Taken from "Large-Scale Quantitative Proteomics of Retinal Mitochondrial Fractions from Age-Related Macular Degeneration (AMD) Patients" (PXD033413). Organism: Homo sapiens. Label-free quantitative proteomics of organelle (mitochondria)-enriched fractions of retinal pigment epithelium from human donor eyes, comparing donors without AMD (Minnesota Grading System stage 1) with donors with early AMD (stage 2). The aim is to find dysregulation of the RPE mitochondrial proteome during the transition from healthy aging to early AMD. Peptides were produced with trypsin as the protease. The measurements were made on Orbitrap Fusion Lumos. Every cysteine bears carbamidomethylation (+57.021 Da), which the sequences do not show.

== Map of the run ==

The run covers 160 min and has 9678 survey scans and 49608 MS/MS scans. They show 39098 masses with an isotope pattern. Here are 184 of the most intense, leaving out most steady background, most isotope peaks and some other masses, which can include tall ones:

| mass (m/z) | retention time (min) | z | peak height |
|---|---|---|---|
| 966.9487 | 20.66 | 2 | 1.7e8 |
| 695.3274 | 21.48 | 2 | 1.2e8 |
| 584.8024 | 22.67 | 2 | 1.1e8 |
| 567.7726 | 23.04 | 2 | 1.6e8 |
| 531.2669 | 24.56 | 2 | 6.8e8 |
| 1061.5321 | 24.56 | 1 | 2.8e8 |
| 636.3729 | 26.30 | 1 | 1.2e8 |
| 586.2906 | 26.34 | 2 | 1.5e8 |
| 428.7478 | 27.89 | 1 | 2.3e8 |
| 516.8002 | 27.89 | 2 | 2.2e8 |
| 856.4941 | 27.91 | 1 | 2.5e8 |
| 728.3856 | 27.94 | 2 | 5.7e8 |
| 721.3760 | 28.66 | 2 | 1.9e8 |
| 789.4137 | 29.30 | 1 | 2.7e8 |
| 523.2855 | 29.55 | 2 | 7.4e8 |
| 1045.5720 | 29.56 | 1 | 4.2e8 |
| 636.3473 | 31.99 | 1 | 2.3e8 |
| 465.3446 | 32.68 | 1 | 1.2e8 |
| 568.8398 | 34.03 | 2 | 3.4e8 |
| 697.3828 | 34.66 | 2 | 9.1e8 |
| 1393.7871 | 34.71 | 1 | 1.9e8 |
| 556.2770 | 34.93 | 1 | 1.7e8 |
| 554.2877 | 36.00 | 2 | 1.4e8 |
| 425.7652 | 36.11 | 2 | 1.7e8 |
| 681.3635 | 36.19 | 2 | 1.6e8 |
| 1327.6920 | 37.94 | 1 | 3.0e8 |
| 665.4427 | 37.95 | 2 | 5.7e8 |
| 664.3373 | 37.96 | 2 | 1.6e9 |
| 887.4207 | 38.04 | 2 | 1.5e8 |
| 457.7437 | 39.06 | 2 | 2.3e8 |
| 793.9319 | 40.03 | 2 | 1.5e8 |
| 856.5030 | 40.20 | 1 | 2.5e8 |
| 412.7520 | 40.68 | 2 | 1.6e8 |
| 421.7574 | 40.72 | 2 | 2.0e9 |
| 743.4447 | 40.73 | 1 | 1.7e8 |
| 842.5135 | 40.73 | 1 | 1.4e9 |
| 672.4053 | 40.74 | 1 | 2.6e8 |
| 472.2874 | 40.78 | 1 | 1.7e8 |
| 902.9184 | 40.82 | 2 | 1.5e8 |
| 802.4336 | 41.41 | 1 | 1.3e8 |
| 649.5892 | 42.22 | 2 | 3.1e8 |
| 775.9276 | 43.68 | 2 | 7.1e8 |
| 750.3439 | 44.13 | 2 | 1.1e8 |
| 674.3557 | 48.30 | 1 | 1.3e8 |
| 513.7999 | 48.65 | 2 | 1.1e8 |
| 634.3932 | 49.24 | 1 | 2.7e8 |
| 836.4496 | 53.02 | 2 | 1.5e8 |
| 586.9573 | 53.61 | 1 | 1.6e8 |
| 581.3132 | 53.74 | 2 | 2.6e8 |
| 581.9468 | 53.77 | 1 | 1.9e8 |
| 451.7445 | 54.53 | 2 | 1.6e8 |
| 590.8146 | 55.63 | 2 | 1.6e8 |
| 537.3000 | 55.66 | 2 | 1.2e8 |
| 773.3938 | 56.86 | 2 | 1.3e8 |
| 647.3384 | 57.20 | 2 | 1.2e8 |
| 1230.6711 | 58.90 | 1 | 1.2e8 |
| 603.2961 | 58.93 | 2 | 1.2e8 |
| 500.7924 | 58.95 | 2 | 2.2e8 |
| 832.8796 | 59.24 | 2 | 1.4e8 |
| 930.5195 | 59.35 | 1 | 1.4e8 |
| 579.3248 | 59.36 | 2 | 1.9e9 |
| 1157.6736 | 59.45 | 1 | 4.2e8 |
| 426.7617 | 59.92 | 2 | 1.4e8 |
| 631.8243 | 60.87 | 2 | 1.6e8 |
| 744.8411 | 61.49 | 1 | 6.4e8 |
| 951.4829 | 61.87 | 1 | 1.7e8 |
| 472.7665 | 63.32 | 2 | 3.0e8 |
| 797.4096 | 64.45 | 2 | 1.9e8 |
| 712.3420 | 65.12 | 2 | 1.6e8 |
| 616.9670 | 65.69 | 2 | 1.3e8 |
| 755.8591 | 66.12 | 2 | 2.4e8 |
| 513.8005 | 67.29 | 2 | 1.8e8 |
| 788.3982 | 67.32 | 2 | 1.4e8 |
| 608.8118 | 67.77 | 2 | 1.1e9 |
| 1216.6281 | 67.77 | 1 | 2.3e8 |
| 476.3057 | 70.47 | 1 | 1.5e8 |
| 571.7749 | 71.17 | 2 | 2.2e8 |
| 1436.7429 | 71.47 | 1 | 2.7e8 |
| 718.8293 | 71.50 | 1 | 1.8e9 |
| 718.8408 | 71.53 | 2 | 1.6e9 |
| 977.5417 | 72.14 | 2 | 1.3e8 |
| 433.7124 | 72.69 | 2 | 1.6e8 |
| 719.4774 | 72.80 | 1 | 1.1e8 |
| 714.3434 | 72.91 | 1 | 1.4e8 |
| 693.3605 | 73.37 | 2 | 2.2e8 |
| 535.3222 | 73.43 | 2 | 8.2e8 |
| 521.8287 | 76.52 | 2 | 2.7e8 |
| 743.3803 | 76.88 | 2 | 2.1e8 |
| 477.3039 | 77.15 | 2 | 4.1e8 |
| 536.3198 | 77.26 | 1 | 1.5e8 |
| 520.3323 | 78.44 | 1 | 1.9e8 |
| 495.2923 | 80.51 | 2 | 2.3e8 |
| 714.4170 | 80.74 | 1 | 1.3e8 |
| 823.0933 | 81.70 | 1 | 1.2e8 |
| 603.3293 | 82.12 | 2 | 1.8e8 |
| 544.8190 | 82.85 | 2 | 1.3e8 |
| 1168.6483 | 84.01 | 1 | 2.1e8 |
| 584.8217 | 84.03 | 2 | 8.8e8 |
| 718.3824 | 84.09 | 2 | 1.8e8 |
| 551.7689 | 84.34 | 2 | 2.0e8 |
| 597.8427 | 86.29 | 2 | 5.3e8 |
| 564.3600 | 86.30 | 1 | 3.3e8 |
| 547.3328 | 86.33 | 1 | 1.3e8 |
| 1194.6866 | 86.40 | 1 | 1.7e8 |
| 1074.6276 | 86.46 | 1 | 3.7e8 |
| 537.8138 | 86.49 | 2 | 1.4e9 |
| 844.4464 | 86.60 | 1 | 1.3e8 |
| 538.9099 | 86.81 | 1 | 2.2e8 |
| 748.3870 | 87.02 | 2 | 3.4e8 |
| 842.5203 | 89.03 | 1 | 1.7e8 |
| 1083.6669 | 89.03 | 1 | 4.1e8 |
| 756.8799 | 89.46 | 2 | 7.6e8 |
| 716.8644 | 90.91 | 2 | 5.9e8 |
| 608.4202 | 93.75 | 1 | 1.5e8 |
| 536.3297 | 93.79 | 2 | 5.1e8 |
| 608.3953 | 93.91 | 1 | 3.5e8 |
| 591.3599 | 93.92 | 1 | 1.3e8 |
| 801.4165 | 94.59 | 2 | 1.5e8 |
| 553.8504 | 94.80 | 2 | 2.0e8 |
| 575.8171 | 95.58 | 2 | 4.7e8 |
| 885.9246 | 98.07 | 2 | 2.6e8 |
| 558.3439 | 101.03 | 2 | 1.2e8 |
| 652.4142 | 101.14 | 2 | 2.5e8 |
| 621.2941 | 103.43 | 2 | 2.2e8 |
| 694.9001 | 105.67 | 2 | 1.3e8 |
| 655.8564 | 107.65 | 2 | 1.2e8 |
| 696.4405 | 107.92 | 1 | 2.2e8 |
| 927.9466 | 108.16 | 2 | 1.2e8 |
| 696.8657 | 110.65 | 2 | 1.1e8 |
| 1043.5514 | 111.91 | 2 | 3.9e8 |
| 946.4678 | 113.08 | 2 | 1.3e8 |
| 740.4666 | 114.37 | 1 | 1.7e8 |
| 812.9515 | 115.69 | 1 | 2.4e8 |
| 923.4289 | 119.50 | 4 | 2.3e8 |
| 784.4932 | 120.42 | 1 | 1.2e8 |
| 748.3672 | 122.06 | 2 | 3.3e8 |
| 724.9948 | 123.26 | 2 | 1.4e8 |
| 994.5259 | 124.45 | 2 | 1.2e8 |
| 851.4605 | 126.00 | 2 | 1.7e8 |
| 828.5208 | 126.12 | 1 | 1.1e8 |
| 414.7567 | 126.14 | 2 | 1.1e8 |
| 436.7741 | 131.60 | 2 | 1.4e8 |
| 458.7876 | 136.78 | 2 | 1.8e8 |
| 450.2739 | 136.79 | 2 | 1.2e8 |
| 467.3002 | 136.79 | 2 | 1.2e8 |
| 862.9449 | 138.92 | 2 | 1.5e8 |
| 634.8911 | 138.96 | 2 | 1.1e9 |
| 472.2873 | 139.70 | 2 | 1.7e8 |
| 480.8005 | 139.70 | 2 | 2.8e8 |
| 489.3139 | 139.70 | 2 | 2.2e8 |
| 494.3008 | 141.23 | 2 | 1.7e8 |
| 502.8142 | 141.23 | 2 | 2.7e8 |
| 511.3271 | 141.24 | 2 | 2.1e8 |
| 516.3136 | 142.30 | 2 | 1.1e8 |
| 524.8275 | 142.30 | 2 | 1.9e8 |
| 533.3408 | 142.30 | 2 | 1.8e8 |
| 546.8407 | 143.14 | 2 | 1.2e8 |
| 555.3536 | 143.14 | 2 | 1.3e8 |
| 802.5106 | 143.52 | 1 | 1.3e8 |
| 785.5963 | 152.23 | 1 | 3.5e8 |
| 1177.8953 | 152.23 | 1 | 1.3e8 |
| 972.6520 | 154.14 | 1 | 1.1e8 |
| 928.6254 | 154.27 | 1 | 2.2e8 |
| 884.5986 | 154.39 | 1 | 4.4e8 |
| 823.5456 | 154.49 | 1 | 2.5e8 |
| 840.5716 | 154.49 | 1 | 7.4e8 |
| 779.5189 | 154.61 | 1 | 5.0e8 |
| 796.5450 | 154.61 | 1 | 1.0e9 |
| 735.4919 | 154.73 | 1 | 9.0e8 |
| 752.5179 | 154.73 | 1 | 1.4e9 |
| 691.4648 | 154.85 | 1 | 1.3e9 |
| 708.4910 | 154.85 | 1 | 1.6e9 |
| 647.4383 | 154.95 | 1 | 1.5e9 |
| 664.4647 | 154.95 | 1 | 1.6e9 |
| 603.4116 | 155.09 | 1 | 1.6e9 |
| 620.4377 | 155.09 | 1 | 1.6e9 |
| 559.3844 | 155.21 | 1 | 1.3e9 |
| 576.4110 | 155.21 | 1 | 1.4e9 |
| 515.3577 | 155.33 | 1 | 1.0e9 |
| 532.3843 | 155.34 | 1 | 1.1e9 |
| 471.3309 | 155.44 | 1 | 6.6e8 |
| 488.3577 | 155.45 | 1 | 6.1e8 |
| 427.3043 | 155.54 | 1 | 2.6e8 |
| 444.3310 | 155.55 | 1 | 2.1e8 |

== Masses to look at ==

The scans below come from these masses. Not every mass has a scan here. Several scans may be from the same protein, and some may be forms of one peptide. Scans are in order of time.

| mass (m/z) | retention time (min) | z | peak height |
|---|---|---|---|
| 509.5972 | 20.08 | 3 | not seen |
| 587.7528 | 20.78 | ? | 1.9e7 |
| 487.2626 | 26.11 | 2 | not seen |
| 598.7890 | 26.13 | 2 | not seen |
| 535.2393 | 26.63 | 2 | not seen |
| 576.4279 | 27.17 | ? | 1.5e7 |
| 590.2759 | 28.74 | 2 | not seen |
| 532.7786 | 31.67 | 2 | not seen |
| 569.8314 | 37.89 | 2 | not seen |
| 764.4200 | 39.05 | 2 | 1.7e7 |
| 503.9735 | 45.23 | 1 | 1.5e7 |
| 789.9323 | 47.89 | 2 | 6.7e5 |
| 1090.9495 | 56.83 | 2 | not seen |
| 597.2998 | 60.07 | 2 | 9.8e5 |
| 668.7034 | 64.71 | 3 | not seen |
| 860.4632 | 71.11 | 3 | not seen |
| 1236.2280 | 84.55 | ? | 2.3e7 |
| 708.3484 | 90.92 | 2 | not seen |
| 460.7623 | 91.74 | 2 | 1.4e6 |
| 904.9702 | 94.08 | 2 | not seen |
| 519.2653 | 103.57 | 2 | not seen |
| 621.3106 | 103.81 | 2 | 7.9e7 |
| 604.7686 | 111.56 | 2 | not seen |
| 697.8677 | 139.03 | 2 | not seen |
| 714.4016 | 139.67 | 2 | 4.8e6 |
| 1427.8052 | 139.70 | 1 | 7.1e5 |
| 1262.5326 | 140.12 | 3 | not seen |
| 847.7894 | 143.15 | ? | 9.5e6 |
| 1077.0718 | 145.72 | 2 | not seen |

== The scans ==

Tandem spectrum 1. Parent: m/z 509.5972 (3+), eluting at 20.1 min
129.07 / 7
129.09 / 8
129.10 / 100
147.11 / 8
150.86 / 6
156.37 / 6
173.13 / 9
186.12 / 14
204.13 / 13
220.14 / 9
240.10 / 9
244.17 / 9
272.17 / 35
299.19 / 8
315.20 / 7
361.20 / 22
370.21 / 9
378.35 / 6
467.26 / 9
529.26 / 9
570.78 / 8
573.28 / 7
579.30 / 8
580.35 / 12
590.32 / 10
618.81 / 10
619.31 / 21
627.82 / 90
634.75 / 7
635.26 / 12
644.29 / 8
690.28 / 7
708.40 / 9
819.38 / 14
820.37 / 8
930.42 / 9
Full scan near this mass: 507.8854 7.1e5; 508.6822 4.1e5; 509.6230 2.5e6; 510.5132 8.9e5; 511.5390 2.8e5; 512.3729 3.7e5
Top candidate: SGKPPLQNN[+0.9840]EKEGK, probability 0.75; else SGKPPLQN[+0.9840]NEKEGK, probability 0.25
Protein: ATP-binding cassette sub-family D member 3 (ABCD3, P28288)
What each peak is, assuming the first:
mz,ion
129.10,y1-H2O
627.82,y11²⁺
619.31,y11-NH3²⁺
186.12,y2-H2O
819.38,y7
204.13,y2
580.35,b6
590.32,y5
618.81,y11-H2O²⁺
370.21,b4
930.42,y8-NH3
467.26,b5
708.40,b7
570.78,y10-NH3²⁺
579.30,y10²⁺
147.11,y1

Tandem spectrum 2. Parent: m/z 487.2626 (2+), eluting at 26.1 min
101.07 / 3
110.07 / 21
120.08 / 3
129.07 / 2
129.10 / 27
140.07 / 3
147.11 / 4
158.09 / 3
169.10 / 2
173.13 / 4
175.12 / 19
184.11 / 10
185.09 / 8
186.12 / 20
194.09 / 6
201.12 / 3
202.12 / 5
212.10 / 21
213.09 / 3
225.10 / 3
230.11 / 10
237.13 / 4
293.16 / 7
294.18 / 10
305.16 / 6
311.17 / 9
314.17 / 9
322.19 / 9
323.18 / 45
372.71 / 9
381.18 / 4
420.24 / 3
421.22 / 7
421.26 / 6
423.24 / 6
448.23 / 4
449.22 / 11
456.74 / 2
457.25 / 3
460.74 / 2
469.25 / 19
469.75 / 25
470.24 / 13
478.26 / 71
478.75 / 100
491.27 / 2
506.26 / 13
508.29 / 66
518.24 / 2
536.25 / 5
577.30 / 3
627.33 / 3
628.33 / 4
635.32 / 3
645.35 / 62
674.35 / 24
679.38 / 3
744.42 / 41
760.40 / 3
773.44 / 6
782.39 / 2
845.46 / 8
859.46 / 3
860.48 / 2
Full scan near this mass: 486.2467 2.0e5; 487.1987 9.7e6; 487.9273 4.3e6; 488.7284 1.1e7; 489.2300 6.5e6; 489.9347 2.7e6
Top candidate: QTVHSVFR, probability 0.99
Protein: ATP-binding cassette sub-family D member 3 (ABCD3, P28288)
What each peak is:
mz,ion
478.75,precursor-NH3²⁺
478.26,precursor-H2O²⁺
508.29,y4
645.35,y5
323.18,y5²⁺
744.42,y6
212.10,b2-H2O
110.07,imm H
175.12,y1
449.22,b4-NH3
230.11,b2
311.17,b3-H2O
372.71,y6²⁺
314.17,y5-H2O²⁺
322.19,y2
845.46,y7
421.26,y3
423.24,y7²⁺
305.16,y2-NH3
202.12,a2
536.25,b5-NH3
173.13,int TV-CO
448.23,b4-H2O
237.13,int VH
120.08,imm F
158.09,y1-NH3
635.32,b6-NH3
627.33,y5-H2O
213.09,b2-NH3
225.10,int HS
101.07,a1
201.12,int TV
782.39,b7-NH3

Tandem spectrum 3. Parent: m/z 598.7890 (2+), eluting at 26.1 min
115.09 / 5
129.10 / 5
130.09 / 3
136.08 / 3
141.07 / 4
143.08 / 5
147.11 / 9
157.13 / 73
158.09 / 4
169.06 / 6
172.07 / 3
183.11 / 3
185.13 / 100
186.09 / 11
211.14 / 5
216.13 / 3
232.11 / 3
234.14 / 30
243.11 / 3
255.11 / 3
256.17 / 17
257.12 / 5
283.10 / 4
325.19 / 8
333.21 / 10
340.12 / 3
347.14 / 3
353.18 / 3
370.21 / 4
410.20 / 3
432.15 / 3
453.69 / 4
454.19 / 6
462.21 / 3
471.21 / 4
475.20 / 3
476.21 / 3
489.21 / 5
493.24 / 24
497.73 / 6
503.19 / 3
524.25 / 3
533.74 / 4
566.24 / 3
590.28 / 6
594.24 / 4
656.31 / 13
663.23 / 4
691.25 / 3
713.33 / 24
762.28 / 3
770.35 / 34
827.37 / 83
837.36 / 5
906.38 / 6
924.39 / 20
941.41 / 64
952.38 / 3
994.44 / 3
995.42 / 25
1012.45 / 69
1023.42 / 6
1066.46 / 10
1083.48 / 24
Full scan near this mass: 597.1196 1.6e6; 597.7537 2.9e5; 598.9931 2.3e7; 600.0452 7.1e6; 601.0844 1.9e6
Top candidate: LAANGGGYCVSK, probability 0.99
Protein: Retinol dehydrogenase 5 (RDH5, Q92781)
What each peak is:
mz,ion
185.13,b2
827.37,y8
157.13,a2
1012.45,y10
941.41,y9
770.35,y7
234.14,y2
995.42,y10-NH3
713.33,y6
493.24,y4
1083.48,y11
924.39,y9-NH3
256.17,b3
656.31,y5
186.09,int AN
333.21,y3
1066.46,y11-NH3
147.11,y1
497.73,y10-H2O²⁺
590.28,precursor-NH3²⁺
115.09,int AA-CO
129.10,y1-H2O
257.12,int AAN
143.08,int AA
471.21,y9²⁺
370.21,b4
533.74,y11-NH3²⁺
158.09,int AN-CO
994.44,y10-H2O
216.13,y2-H2O
130.09,y1-NH3
172.07,int NG
353.18,b4-NH3
462.21,y9-H2O²⁺
243.11,int ANG
524.25,b7-NH3
410.20,b5-NH3
136.08,imm Y
347.14,int CVS

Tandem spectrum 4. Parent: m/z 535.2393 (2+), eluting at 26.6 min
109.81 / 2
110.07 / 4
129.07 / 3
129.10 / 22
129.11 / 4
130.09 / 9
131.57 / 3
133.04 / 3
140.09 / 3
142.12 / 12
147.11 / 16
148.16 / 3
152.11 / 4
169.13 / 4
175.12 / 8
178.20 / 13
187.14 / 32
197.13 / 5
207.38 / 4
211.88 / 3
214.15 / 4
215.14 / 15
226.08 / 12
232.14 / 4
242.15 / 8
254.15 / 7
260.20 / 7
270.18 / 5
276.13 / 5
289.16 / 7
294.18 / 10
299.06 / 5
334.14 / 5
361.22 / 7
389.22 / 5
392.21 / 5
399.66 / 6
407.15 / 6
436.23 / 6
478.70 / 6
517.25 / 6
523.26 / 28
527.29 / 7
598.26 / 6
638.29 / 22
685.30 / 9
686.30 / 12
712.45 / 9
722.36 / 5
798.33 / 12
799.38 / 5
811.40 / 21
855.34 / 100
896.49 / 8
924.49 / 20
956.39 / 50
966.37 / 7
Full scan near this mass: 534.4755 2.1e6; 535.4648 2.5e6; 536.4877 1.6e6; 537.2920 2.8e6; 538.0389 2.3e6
Top candidate: ITGCDSGFGR, probability 0.99
Protein: Retinol dehydrogenase 5 (RDH5, Q92781)
What each peak is:
mz,ion
855.34,y8
956.39,y9
187.14,a2
523.26,y5
638.29,y6
215.14,b2
798.33,y7
175.12,y1
254.15,b3-H2O
436.23,y4
399.66,y7²⁺
407.15,int DSGF
478.70,y9²⁺
197.13,b2-H2O
232.14,y2
129.11,imm R
133.04,imm C(cam)

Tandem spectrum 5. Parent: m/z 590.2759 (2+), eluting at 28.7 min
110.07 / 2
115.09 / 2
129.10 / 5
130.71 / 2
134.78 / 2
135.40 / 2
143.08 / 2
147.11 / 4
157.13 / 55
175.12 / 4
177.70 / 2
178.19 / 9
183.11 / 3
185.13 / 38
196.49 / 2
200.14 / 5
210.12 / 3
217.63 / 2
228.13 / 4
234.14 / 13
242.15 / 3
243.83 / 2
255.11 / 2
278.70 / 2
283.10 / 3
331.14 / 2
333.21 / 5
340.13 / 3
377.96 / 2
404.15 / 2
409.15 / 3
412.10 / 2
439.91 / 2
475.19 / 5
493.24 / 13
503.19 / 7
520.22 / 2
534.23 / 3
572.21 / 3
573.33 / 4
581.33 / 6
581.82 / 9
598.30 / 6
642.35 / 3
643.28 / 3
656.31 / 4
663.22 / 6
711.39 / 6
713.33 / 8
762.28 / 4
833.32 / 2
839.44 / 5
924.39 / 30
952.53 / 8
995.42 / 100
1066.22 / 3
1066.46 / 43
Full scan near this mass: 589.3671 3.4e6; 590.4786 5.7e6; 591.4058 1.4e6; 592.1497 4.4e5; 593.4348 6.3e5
Against scan 3, this peptide measures about 17.03 Da lighter. The peaks in common include that scan's b2, y1, y2, y3, y4, y5 and y6. Moved by the same mass: scan 3's y9 to 924.39, y10 to 995.42, y11 to 1066.46.
Top candidate: LAAN[-17.0265]GGGYCVSK, probability 0.70; else anything else, probability 0.30
Protein: Retinol dehydrogenase 5 (RDH5, Q92781), if the peptide is right
What each peak is:
mz,ion
995.42,y10
157.13,a2
1066.46,y11
185.13,b2
924.39,y9
234.14,y2
493.24,y4
713.33,y6
129.10,y1-H2O
333.21,y3
147.11,y1
656.31,y5
283.10,int AN[-17.0265]GG
115.09,int AA-CO
143.08,int AA

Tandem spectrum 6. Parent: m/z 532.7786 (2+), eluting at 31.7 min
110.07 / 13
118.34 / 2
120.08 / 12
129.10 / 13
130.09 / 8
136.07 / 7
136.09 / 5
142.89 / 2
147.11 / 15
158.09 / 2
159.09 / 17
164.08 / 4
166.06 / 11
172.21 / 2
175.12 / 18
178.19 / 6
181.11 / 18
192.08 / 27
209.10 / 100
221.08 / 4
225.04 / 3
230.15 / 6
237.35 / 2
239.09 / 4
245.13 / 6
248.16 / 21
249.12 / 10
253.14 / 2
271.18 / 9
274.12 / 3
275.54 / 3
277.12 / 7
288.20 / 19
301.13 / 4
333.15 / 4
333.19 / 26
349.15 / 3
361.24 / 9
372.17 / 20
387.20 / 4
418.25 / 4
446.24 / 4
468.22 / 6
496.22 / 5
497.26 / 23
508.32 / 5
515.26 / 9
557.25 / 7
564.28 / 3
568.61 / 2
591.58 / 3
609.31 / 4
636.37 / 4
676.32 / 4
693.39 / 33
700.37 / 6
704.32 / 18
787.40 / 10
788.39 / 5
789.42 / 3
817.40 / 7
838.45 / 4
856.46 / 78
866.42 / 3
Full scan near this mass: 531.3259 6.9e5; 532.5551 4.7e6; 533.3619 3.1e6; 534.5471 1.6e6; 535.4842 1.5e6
Top candidate: AHYGGAFLTK, probability 0.99
Protein: Retinol dehydrogenase 5 (RDH5, Q92781)
What each peak is:
mz,ion
209.10,b2
856.46,y8
693.39,y7
497.26,y9²⁺
248.16,y2
372.17,b3
181.11,a2
704.32,b7
147.11,y1
110.07,imm H
129.10,y1-H2O
120.08,imm F
361.24,y3
130.09,y1-NH3
136.07,imm Y
557.25,b6
817.40,b8
230.15,y2-H2O
508.32,y4
838.45,y8-H2O
301.13,int HY
676.32,a7
636.37,y6
333.15,int GGAF
349.15,int YGGA

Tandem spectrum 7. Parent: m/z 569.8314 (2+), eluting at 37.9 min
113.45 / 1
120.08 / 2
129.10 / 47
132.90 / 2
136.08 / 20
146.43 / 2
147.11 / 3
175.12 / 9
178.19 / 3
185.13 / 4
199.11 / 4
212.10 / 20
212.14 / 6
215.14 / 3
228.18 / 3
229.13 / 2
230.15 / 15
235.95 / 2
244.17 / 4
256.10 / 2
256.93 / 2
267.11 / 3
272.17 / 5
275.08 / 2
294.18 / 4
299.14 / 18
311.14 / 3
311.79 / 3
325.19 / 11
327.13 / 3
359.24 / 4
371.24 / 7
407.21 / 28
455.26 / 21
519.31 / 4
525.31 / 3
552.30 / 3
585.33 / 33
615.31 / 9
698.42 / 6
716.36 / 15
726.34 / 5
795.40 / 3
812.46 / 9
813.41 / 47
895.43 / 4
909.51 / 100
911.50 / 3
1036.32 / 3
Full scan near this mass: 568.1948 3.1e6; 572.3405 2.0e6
Top candidate: TKPNIPEAIR, probability 0.99
Protein: Erlin-2 (ERLIN2, O94905)
What each peak is:
mz,ion
909.51,y8
585.33,y5
455.26,y8²⁺
212.10,int PN
230.15,b2
325.19,int PNI
175.12,y1
812.46,y7
698.42,y6
212.14,b2-H2O
185.13,int AI
519.31,y9²⁺
359.24,y3

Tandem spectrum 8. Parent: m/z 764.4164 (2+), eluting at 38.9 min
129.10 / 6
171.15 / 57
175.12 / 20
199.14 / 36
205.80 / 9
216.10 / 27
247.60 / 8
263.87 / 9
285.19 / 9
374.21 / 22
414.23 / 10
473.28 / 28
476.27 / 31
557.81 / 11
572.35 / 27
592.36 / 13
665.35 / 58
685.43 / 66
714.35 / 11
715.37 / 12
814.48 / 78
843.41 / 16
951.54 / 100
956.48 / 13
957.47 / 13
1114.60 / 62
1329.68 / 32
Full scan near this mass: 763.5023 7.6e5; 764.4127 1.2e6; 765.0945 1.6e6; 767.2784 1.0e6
Top candidate: VVSQYHELVVQAR, probability 0.99
Protein: MICOS complex subunit MIC60 (IMMT, Q16891)
What each peak is:
mz,ion
951.54,y8
814.48,y7
685.43,y6
1114.60,y9
665.35,y11²⁺
171.15,a2
199.14,b2
1329.68,y11
476.27,y8²⁺
473.28,y4
216.10,int SQ
572.35,y5
374.21,y3
175.12,y1
843.41,b7
956.48,b8
714.35,b6
557.81,y9²⁺
414.23,b4

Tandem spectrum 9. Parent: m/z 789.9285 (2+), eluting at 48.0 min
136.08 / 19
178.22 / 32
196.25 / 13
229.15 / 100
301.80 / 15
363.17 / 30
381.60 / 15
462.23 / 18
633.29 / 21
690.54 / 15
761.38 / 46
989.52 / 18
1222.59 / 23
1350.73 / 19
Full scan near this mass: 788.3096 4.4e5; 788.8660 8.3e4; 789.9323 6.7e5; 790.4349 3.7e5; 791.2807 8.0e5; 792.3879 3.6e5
Top candidate: YAQVKPDGTYVKPL, probability 0.90
Protein: Peroxisomal acyl-coenzyme A oxidase 1 (ACOX1, Q15067)
What each peak is:
mz,ion
229.15,y2
363.17,b3
1222.59,b11
633.29,int PDGTYV
1350.73,b12
136.08,imm Y
462.23,b4
989.52,y9

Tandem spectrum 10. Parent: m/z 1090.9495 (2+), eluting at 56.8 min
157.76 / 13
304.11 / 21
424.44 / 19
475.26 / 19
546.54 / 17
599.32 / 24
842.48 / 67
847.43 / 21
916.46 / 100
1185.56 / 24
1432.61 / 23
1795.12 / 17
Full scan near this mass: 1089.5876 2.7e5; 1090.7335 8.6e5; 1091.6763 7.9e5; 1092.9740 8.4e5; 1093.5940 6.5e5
Top candidate: SSEVCADCSGPDPSWASVNR, probability 0.90
Protein: ARF GTPase-activating protein GIT2 (GIT2, Q14161)
What each peak is:
mz,ion
916.46,y8
1185.56,y11
1432.61,y13
304.11,b3
475.26,y4

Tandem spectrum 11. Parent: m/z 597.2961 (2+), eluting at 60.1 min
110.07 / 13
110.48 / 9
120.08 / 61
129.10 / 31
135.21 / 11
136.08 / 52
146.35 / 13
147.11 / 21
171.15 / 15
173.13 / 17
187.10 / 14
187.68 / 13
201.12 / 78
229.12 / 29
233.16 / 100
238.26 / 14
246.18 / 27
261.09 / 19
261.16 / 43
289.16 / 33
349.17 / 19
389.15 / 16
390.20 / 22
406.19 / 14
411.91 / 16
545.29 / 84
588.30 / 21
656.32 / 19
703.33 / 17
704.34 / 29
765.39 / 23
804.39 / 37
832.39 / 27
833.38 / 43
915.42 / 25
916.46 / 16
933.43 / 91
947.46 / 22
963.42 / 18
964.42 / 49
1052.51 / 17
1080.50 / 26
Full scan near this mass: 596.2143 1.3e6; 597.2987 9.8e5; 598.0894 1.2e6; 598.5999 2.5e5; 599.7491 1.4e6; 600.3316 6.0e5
Top candidate: LFEMQPVSDK, probability 0.99
Protein: Rhodopsin kinase GRK7 (GRK7, Q8WTQ7)
What each peak is:
mz,ion
233.16,a2
933.43,y8
545.29,y5
120.08,imm F
261.16,b2
804.39,y7
129.10,y1-H2O
1080.50,y9
915.42,b8-NH3
390.20,b3
147.11,y1
261.09,int EM
349.17,y3
656.32,y6-NH3
389.15,int EMQ

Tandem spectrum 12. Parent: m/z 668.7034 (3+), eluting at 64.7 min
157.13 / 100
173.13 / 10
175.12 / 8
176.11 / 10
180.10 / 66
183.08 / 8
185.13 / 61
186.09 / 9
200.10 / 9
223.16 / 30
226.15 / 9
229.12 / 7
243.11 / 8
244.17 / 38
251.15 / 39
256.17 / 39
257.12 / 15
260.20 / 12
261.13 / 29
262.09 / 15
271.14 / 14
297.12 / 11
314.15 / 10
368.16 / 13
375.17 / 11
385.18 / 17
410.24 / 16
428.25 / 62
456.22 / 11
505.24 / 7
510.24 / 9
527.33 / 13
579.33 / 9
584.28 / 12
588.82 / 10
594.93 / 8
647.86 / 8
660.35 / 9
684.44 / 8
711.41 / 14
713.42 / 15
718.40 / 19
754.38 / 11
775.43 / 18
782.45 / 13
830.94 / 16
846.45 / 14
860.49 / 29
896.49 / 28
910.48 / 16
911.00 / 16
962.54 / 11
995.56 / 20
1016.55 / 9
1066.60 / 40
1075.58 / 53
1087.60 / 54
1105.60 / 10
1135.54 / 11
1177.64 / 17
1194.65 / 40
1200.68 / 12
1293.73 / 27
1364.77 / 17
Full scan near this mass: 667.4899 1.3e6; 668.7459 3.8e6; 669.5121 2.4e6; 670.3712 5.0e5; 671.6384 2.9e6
Top candidate: AIAAQNAAVQAVNAHSNILK, probability 0.99
Protein: MICOS complex subunit MIC60 (IMMT, Q16891)
What each peak is:
mz,ion
157.13,a2
428.25,int SNIL
185.13,b2
1066.60,y10
1194.65,y11
256.17,b3
244.17,y4²⁺
896.49,y8
1293.73,y12
995.56,y9
718.40,y14²⁺
775.43,y15²⁺
1177.64,y11-NH3
1364.77,y13
385.18,int AAQN
910.48,y18²⁺
830.94,y16-NH3²⁺
257.12,int NAA
711.41,y6
271.14,int AAQ
782.45,y7
260.20,y2
588.82,y11-H2O²⁺
314.15,int AQN
186.09,int NA
200.10,int AQ
243.11,int QN

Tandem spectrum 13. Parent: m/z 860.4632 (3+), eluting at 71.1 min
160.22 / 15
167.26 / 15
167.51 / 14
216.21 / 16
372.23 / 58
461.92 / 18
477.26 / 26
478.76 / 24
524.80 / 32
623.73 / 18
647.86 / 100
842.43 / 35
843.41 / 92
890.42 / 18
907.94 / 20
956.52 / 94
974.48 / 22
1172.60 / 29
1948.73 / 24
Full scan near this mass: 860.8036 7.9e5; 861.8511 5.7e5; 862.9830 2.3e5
Top candidate: VASSRLHTTLLDITDPQSVQQAAK, probability 0.60; else anything else, probability 0.40
Protein: Retinol dehydrogenase 5 (RDH5, Q92781), if the peptide is right
What each peak is:
mz,ion
647.86,b12²⁺
956.52,y9
842.43,y8-NH3
524.80,b10-H2O²⁺
1172.60,y11
477.26,b9²⁺
478.76,y9²⁺

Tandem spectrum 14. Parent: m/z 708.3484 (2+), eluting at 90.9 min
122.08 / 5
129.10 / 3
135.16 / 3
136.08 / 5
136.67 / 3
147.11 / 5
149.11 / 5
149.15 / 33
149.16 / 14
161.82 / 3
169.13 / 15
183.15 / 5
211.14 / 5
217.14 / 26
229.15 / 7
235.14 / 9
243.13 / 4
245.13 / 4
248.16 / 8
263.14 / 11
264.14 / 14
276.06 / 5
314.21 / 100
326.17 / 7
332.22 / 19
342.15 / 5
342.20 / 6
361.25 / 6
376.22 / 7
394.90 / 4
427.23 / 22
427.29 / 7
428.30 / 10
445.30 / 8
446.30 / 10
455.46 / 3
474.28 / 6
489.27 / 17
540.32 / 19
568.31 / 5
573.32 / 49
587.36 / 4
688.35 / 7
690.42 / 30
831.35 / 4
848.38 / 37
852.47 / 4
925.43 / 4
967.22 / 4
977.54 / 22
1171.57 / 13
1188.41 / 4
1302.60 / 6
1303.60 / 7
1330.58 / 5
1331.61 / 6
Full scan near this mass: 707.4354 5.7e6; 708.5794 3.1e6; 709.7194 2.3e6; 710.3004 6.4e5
Top candidate: IMN[-17.0265]LICDPDLTK, probability 0.75; else anything else, probability 0.25
Protein: Retinol dehydrogenase 5 (RDH5, Q92781), if the peptide is right
What each peak is:
mz,ion
573.32,y5
848.38,y7
217.14,a2
540.32,a5
1171.57,y10
248.16,y2
688.35,y6
1303.60,y11+i
326.17,int PDL
361.25,y3
1302.60,y11
568.31,b5
147.11,y1
342.15,b3
245.13,b2
831.35,y7-NH3
129.10,y1-H2O

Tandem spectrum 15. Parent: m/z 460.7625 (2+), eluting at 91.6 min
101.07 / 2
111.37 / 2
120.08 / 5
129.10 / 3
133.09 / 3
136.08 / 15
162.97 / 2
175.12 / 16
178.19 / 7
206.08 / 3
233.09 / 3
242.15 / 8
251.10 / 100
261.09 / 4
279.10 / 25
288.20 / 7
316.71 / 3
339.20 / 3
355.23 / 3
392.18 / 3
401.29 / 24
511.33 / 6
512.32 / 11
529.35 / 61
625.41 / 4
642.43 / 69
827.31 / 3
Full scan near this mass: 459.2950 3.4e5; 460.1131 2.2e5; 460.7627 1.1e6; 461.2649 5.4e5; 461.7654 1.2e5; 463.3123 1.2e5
Top candidate: DYLQLLR, probability 0.99
Protein: SLC35A4 upstream open reading frame protein (SLC35A4, L0R6Q1)
What each peak is:
mz,ion
251.10,a2
642.43,y5
529.35,y4
279.10,b2
401.29,y3
175.12,y1
136.08,imm Y
512.32,y4-NH3
242.15,int LQ
288.20,y2
511.33,y4-H2O
261.09,b2-H2O
392.18,b3
355.23,int LQL
101.07,imm Q

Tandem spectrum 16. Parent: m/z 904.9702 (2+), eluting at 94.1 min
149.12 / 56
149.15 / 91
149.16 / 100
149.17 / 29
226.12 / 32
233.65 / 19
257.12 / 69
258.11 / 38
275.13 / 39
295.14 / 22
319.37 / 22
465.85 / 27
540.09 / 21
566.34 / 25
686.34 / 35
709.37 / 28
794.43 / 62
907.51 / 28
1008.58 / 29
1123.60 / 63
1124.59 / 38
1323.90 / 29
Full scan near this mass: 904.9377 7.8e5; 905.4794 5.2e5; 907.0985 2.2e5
Top candidate: LHTTLLDITDPQSVQQ, probability 0.90
Protein: Retinol dehydrogenase 5 (RDH5, Q92781)
What each peak is:
mz,ion
257.12,y2-H2O
1123.60,b10
794.43,b7
275.13,y2
258.11,y2-NH3
686.34,y6
1008.58,b9
907.51,b8
709.37,b13-H2O²⁺
566.34,b5

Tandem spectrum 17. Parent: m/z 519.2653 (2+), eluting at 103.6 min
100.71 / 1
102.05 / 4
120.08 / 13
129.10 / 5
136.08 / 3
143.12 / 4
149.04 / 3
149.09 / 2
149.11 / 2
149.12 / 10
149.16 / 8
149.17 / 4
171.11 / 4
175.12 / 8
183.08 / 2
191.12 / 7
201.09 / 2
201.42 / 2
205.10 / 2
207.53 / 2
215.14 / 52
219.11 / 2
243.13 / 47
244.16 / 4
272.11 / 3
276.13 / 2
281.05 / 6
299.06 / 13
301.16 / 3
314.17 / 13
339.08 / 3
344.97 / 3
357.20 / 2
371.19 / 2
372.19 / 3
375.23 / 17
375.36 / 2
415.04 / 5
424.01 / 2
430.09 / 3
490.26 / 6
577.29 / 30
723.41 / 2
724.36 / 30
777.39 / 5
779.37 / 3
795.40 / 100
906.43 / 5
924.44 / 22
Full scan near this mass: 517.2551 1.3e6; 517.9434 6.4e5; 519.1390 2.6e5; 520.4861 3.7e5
Top candidate: LEAFSDSLR, probability 0.99
Protein: Retinol dehydrogenase 5 (RDH5, Q92781)
What each peak is:
mz,ion
795.40,y7
215.14,a2
243.13,b2
577.29,y5
724.36,y6
924.44,y8
375.23,y3
314.17,b3
120.08,imm F
175.12,y1
191.12,int AF-CO
490.26,y4
906.43,y8-H2O
777.39,y7-H2O
102.05,imm E
219.11,int AF
201.09,int EA
183.08,int EA-H2O

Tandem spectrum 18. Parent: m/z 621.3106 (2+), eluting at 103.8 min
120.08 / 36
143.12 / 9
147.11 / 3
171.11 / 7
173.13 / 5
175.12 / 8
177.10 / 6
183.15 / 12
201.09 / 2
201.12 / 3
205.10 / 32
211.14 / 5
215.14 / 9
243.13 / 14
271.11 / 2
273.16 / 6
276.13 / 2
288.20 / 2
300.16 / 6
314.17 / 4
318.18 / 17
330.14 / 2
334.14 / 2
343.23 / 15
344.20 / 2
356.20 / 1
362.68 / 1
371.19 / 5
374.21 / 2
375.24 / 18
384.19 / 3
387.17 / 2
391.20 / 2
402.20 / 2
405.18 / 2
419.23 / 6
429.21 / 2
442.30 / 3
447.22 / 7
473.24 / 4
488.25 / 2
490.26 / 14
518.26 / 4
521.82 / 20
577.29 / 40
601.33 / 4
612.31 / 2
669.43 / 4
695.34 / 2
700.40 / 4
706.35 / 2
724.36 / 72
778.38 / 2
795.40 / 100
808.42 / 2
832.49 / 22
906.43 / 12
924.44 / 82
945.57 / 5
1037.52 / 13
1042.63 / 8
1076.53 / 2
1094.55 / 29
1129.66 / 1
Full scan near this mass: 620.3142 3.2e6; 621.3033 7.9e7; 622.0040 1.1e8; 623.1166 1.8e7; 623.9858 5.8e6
Compared with scan 17, the neutral mass is about 204.09 Da heavier. Shared peaks include scan 17's y1, y3, y4, y5, y6, y7 and y8. Shifted by that mass: that scan's b2 to 447.22 (b4 here), b3 to 518.26 (b5 here).
Top candidate: FGLEAFSDSLR, probability 0.99
Protein: Retinol dehydrogenase 5 (RDH5, Q92781)
What each peak is:
mz,ion
795.40,y7
924.44,y8
724.36,y6
577.29,y5
120.08,imm F
205.10,b2
1094.55,y10
375.24,y3
318.18,b3
243.13,int LE
490.26,y4
1037.52,y9
906.43,y8-H2O
143.12,int GL-CO
215.14,int LE-CO
175.12,y1
171.11,int GL
447.22,b4
300.16,int GLE
177.10,a2
419.23,a4
371.19,int GLEA
314.17,int LEA
518.26,b5
473.24,y4-NH3
201.09,int EA
429.21,b4-H2O
1076.53,y10-H2O
612.31,precursor-H2O²⁺
288.20,y2
706.35,y6-H2O
362.68,y6²⁺
Probably mixed in: LSPIYNLVPVK [z=2] - y1 147.11, b2 201.12, y3 343.23, y4 442.30, y6 669.43, y7 832.49, y8 945.57, y9 1042.63, y10 1129.66

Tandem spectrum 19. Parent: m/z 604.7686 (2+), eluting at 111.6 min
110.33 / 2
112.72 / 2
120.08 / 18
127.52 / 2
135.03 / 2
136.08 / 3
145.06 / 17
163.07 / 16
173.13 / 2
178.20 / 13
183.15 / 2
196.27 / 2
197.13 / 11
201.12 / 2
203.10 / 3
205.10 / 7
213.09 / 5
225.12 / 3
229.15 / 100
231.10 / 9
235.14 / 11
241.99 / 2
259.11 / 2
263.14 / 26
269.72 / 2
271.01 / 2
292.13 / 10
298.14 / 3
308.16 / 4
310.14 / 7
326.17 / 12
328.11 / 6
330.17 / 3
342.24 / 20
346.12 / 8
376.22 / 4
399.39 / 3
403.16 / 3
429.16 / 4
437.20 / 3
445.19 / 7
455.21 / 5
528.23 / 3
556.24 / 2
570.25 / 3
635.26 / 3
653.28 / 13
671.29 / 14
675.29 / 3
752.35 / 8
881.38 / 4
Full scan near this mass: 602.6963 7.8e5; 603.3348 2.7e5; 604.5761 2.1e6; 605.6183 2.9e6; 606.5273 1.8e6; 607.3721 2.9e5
Top candidate: [-17.0265]-QITEDTVEFGS, probability 0.99
Protein: ATP-binding cassette sub-family D member 3 (ABCD3, P28288)
What each peak is:
mz,ion
120.08,imm F
145.06,y2-H2O
163.07,y2
671.29,b6
653.28,b6-H2O
326.17,b3
197.13,a2
292.13,y3-H2O
346.12,int TED
752.35,b7-H2O
445.19,int EDTV
310.14,y3
328.11,int TED-H2O
455.21,b4
881.38,b8-H2O
308.16,b3-H2O
570.25,b5
330.17,int TVE
437.20,b4-H2O
225.12,b2

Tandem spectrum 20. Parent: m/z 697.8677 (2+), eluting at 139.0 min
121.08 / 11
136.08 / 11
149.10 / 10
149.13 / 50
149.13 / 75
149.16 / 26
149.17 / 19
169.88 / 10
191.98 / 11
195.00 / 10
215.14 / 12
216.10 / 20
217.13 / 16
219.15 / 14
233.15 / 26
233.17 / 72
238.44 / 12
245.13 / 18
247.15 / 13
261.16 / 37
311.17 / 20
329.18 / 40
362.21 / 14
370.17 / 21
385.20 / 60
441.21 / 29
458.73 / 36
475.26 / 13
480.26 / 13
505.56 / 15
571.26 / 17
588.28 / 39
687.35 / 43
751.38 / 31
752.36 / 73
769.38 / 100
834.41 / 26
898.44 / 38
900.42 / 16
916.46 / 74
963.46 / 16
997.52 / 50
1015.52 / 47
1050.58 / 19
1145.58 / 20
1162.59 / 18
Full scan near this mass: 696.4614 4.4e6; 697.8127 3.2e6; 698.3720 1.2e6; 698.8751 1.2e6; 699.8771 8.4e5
Top candidate: QSLPASNAFVFIT, probability 0.99
Protein: Retinol dehydrogenase 5 (RDH5, Q92781)
What each peak is:
mz,ion
769.38,b8
916.46,b9
752.36,b8-NH3
233.17,int FI-CO
997.52,b10-H2O
1015.52,b10
329.18,b3
588.28,int PASNAF
898.44,b9-H2O
261.16,int FI
751.38,b8-H2O
441.21,int PASNA
233.15,y2
370.17,int PASN
311.17,b3-H2O
1145.58,b11-NH3
216.10,b2
1162.59,b11
219.15,int FV-CO
362.21,y3-H2O
247.15,int FV
215.14,y2-H2O

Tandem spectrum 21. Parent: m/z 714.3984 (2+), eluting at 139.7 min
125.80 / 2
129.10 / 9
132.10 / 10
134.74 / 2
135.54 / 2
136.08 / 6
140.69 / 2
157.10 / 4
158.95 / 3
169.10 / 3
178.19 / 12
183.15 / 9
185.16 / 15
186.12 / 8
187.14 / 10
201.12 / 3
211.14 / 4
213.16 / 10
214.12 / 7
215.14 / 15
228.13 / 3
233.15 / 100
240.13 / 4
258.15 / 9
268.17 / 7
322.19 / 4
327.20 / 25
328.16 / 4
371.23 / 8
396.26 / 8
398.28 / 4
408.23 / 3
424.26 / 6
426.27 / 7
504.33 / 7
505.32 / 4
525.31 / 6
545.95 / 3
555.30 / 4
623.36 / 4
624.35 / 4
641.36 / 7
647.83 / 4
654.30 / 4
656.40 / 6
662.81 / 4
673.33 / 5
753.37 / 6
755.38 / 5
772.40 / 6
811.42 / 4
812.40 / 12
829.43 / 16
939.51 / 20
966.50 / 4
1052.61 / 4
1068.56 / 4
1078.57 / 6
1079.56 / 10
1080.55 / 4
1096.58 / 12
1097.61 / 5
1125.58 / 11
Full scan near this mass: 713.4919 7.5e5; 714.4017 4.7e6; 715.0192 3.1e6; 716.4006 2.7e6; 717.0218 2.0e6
Top candidate: VLNVNTMGPIGVTL, probability 0.99
Protein: Retinol dehydrogenase 5 (RDH5, Q92781)
What each peak is:
mz,ion
233.15,y2
327.20,b3
829.43,b8
185.16,a2
215.14,y2-H2O
812.40,b8-NH3
1096.58,b11
132.10,y1
1079.56,b11-NH3
213.16,b2
258.15,int GVT
129.10,int GV-CO
183.15,int PI-CO
186.12,int NV-CO
371.23,y4-H2O
426.27,b4
641.36,b6
214.12,int NV
268.17,int GPI
1078.57,b11-H2O
772.40,b7
656.40,y7
755.38,b7-NH3
211.14,int PI
623.36,b6-H2O
398.28,a4
328.16,int NVN
811.42,b8-H2O
157.10,int GV
240.13,int GVT-H2O
228.13,int LN
201.12,int VT

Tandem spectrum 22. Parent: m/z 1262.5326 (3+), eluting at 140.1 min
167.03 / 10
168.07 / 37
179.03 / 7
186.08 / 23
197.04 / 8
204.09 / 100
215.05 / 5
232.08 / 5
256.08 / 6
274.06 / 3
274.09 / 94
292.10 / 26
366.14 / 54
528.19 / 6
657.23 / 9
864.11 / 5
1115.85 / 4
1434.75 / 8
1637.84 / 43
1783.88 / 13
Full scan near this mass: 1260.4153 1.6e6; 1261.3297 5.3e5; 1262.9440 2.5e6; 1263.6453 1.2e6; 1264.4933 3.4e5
Top candidate: unassigned

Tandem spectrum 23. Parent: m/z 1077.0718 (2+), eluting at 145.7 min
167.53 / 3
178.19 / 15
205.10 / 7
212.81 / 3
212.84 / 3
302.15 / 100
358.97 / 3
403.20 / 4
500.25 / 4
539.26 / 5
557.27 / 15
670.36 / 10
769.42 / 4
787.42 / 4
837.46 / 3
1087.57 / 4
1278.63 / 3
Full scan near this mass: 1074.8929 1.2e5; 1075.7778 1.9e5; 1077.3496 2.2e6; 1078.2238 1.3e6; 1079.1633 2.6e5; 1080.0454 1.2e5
Top candidate: EAGLFGLVNNAGVAGIIGPTPW, probability 0.90
Protein: Retinol dehydrogenase 5 (RDH5, Q92781)
What each peak is:
mz,ion
302.15,y2
557.27,y5
670.36,y6
205.10,y1
539.26,y5-H2O
403.20,y3
769.42,b8-H2O
787.42,b8
500.25,y4

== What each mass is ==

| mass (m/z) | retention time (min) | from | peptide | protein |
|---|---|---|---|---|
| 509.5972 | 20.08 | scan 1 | SGKPPLQNN[+0.9840]EKEGK (site uncertain) | ABCD3 |
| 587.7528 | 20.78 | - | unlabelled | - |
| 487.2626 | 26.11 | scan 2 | QTVHSVFR | ABCD3 |
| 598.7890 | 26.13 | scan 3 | LAANGGGYCVSK | RDH5 |
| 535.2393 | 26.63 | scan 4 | ITGCDSGFGR | RDH5 |
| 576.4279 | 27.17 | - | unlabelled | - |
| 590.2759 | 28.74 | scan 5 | LAAN[-17.0265]GGGYCVSK (uncertain) | RDH5, if the peptide is right |
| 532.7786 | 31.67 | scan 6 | AHYGGAFLTK | RDH5 |
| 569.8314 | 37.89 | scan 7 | TKPNIPEAIR | ERLIN2 |
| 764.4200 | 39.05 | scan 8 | VVSQYHELVVQAR | IMMT |
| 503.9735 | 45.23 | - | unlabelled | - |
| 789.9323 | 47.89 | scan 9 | YAQVKPDGTYVKPL | ACOX1 |
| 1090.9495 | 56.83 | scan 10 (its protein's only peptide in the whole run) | SSEVCADCSGPDPSWASVNR | GIT2 (rests on one peptide) |
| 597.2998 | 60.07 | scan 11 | LFEMQPVSDK | GRK7 |
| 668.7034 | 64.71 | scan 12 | AIAAQNAAVQAVNAHSNILK | IMMT |
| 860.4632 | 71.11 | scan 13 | VASSRLHTTLLDITDPQSVQQAAK (uncertain) | RDH5, if the peptide is right |
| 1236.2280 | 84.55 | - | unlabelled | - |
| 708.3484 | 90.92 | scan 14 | IMN[-17.0265]LICDPDLTK (uncertain) | RDH5, if the peptide is right |
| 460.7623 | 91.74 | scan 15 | DYLQLLR | SLC35A4 |
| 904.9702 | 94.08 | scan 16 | LHTTLLDITDPQSVQQ | RDH5 |
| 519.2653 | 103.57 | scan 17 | LEAFSDSLR | RDH5 |
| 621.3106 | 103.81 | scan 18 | FGLEAFSDSLR | RDH5 |
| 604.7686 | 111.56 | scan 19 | [-17.0265]-QITEDTVEFGS | ABCD3 |
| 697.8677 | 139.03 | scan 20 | QSLPASNAFVFIT | RDH5 |
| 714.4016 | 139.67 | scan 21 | VLNVNTMGPIGVTL | RDH5 |
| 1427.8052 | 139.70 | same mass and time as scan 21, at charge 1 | VLNVNTMGPIGVTL | RDH5 |
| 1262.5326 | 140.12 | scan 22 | unlabelled | - |
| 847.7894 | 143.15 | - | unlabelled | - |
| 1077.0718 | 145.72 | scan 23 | EAGLFGLVNNAGVAGIIGPTPW | RDH5 |

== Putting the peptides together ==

- Scans 1, 2 and 19: 3 peptides of ATP-binding cassette sub-family D member 3 (ABCD3, P28288). These scans cover residues 40-53, 290-297 and 649-659 of its 659 residues.
- Scans 3, 4, 6, 16, 17, 18, 20, 21 and 23: 9 peptides of Retinol dehydrogenase 5 (RDH5, Q92781). These scans cover residues 22-42, 76-91, 102-123, 132-145, 168-190 and 235-244 of its 318 residues. Scans 5, 13 and 14 may belong here too.
- Scans 8 and 12: 2 peptides of MICOS complex subunit MIC60 (IMMT, Q16891). These scans cover residues 238-257 and 354-366 of its 758 residues.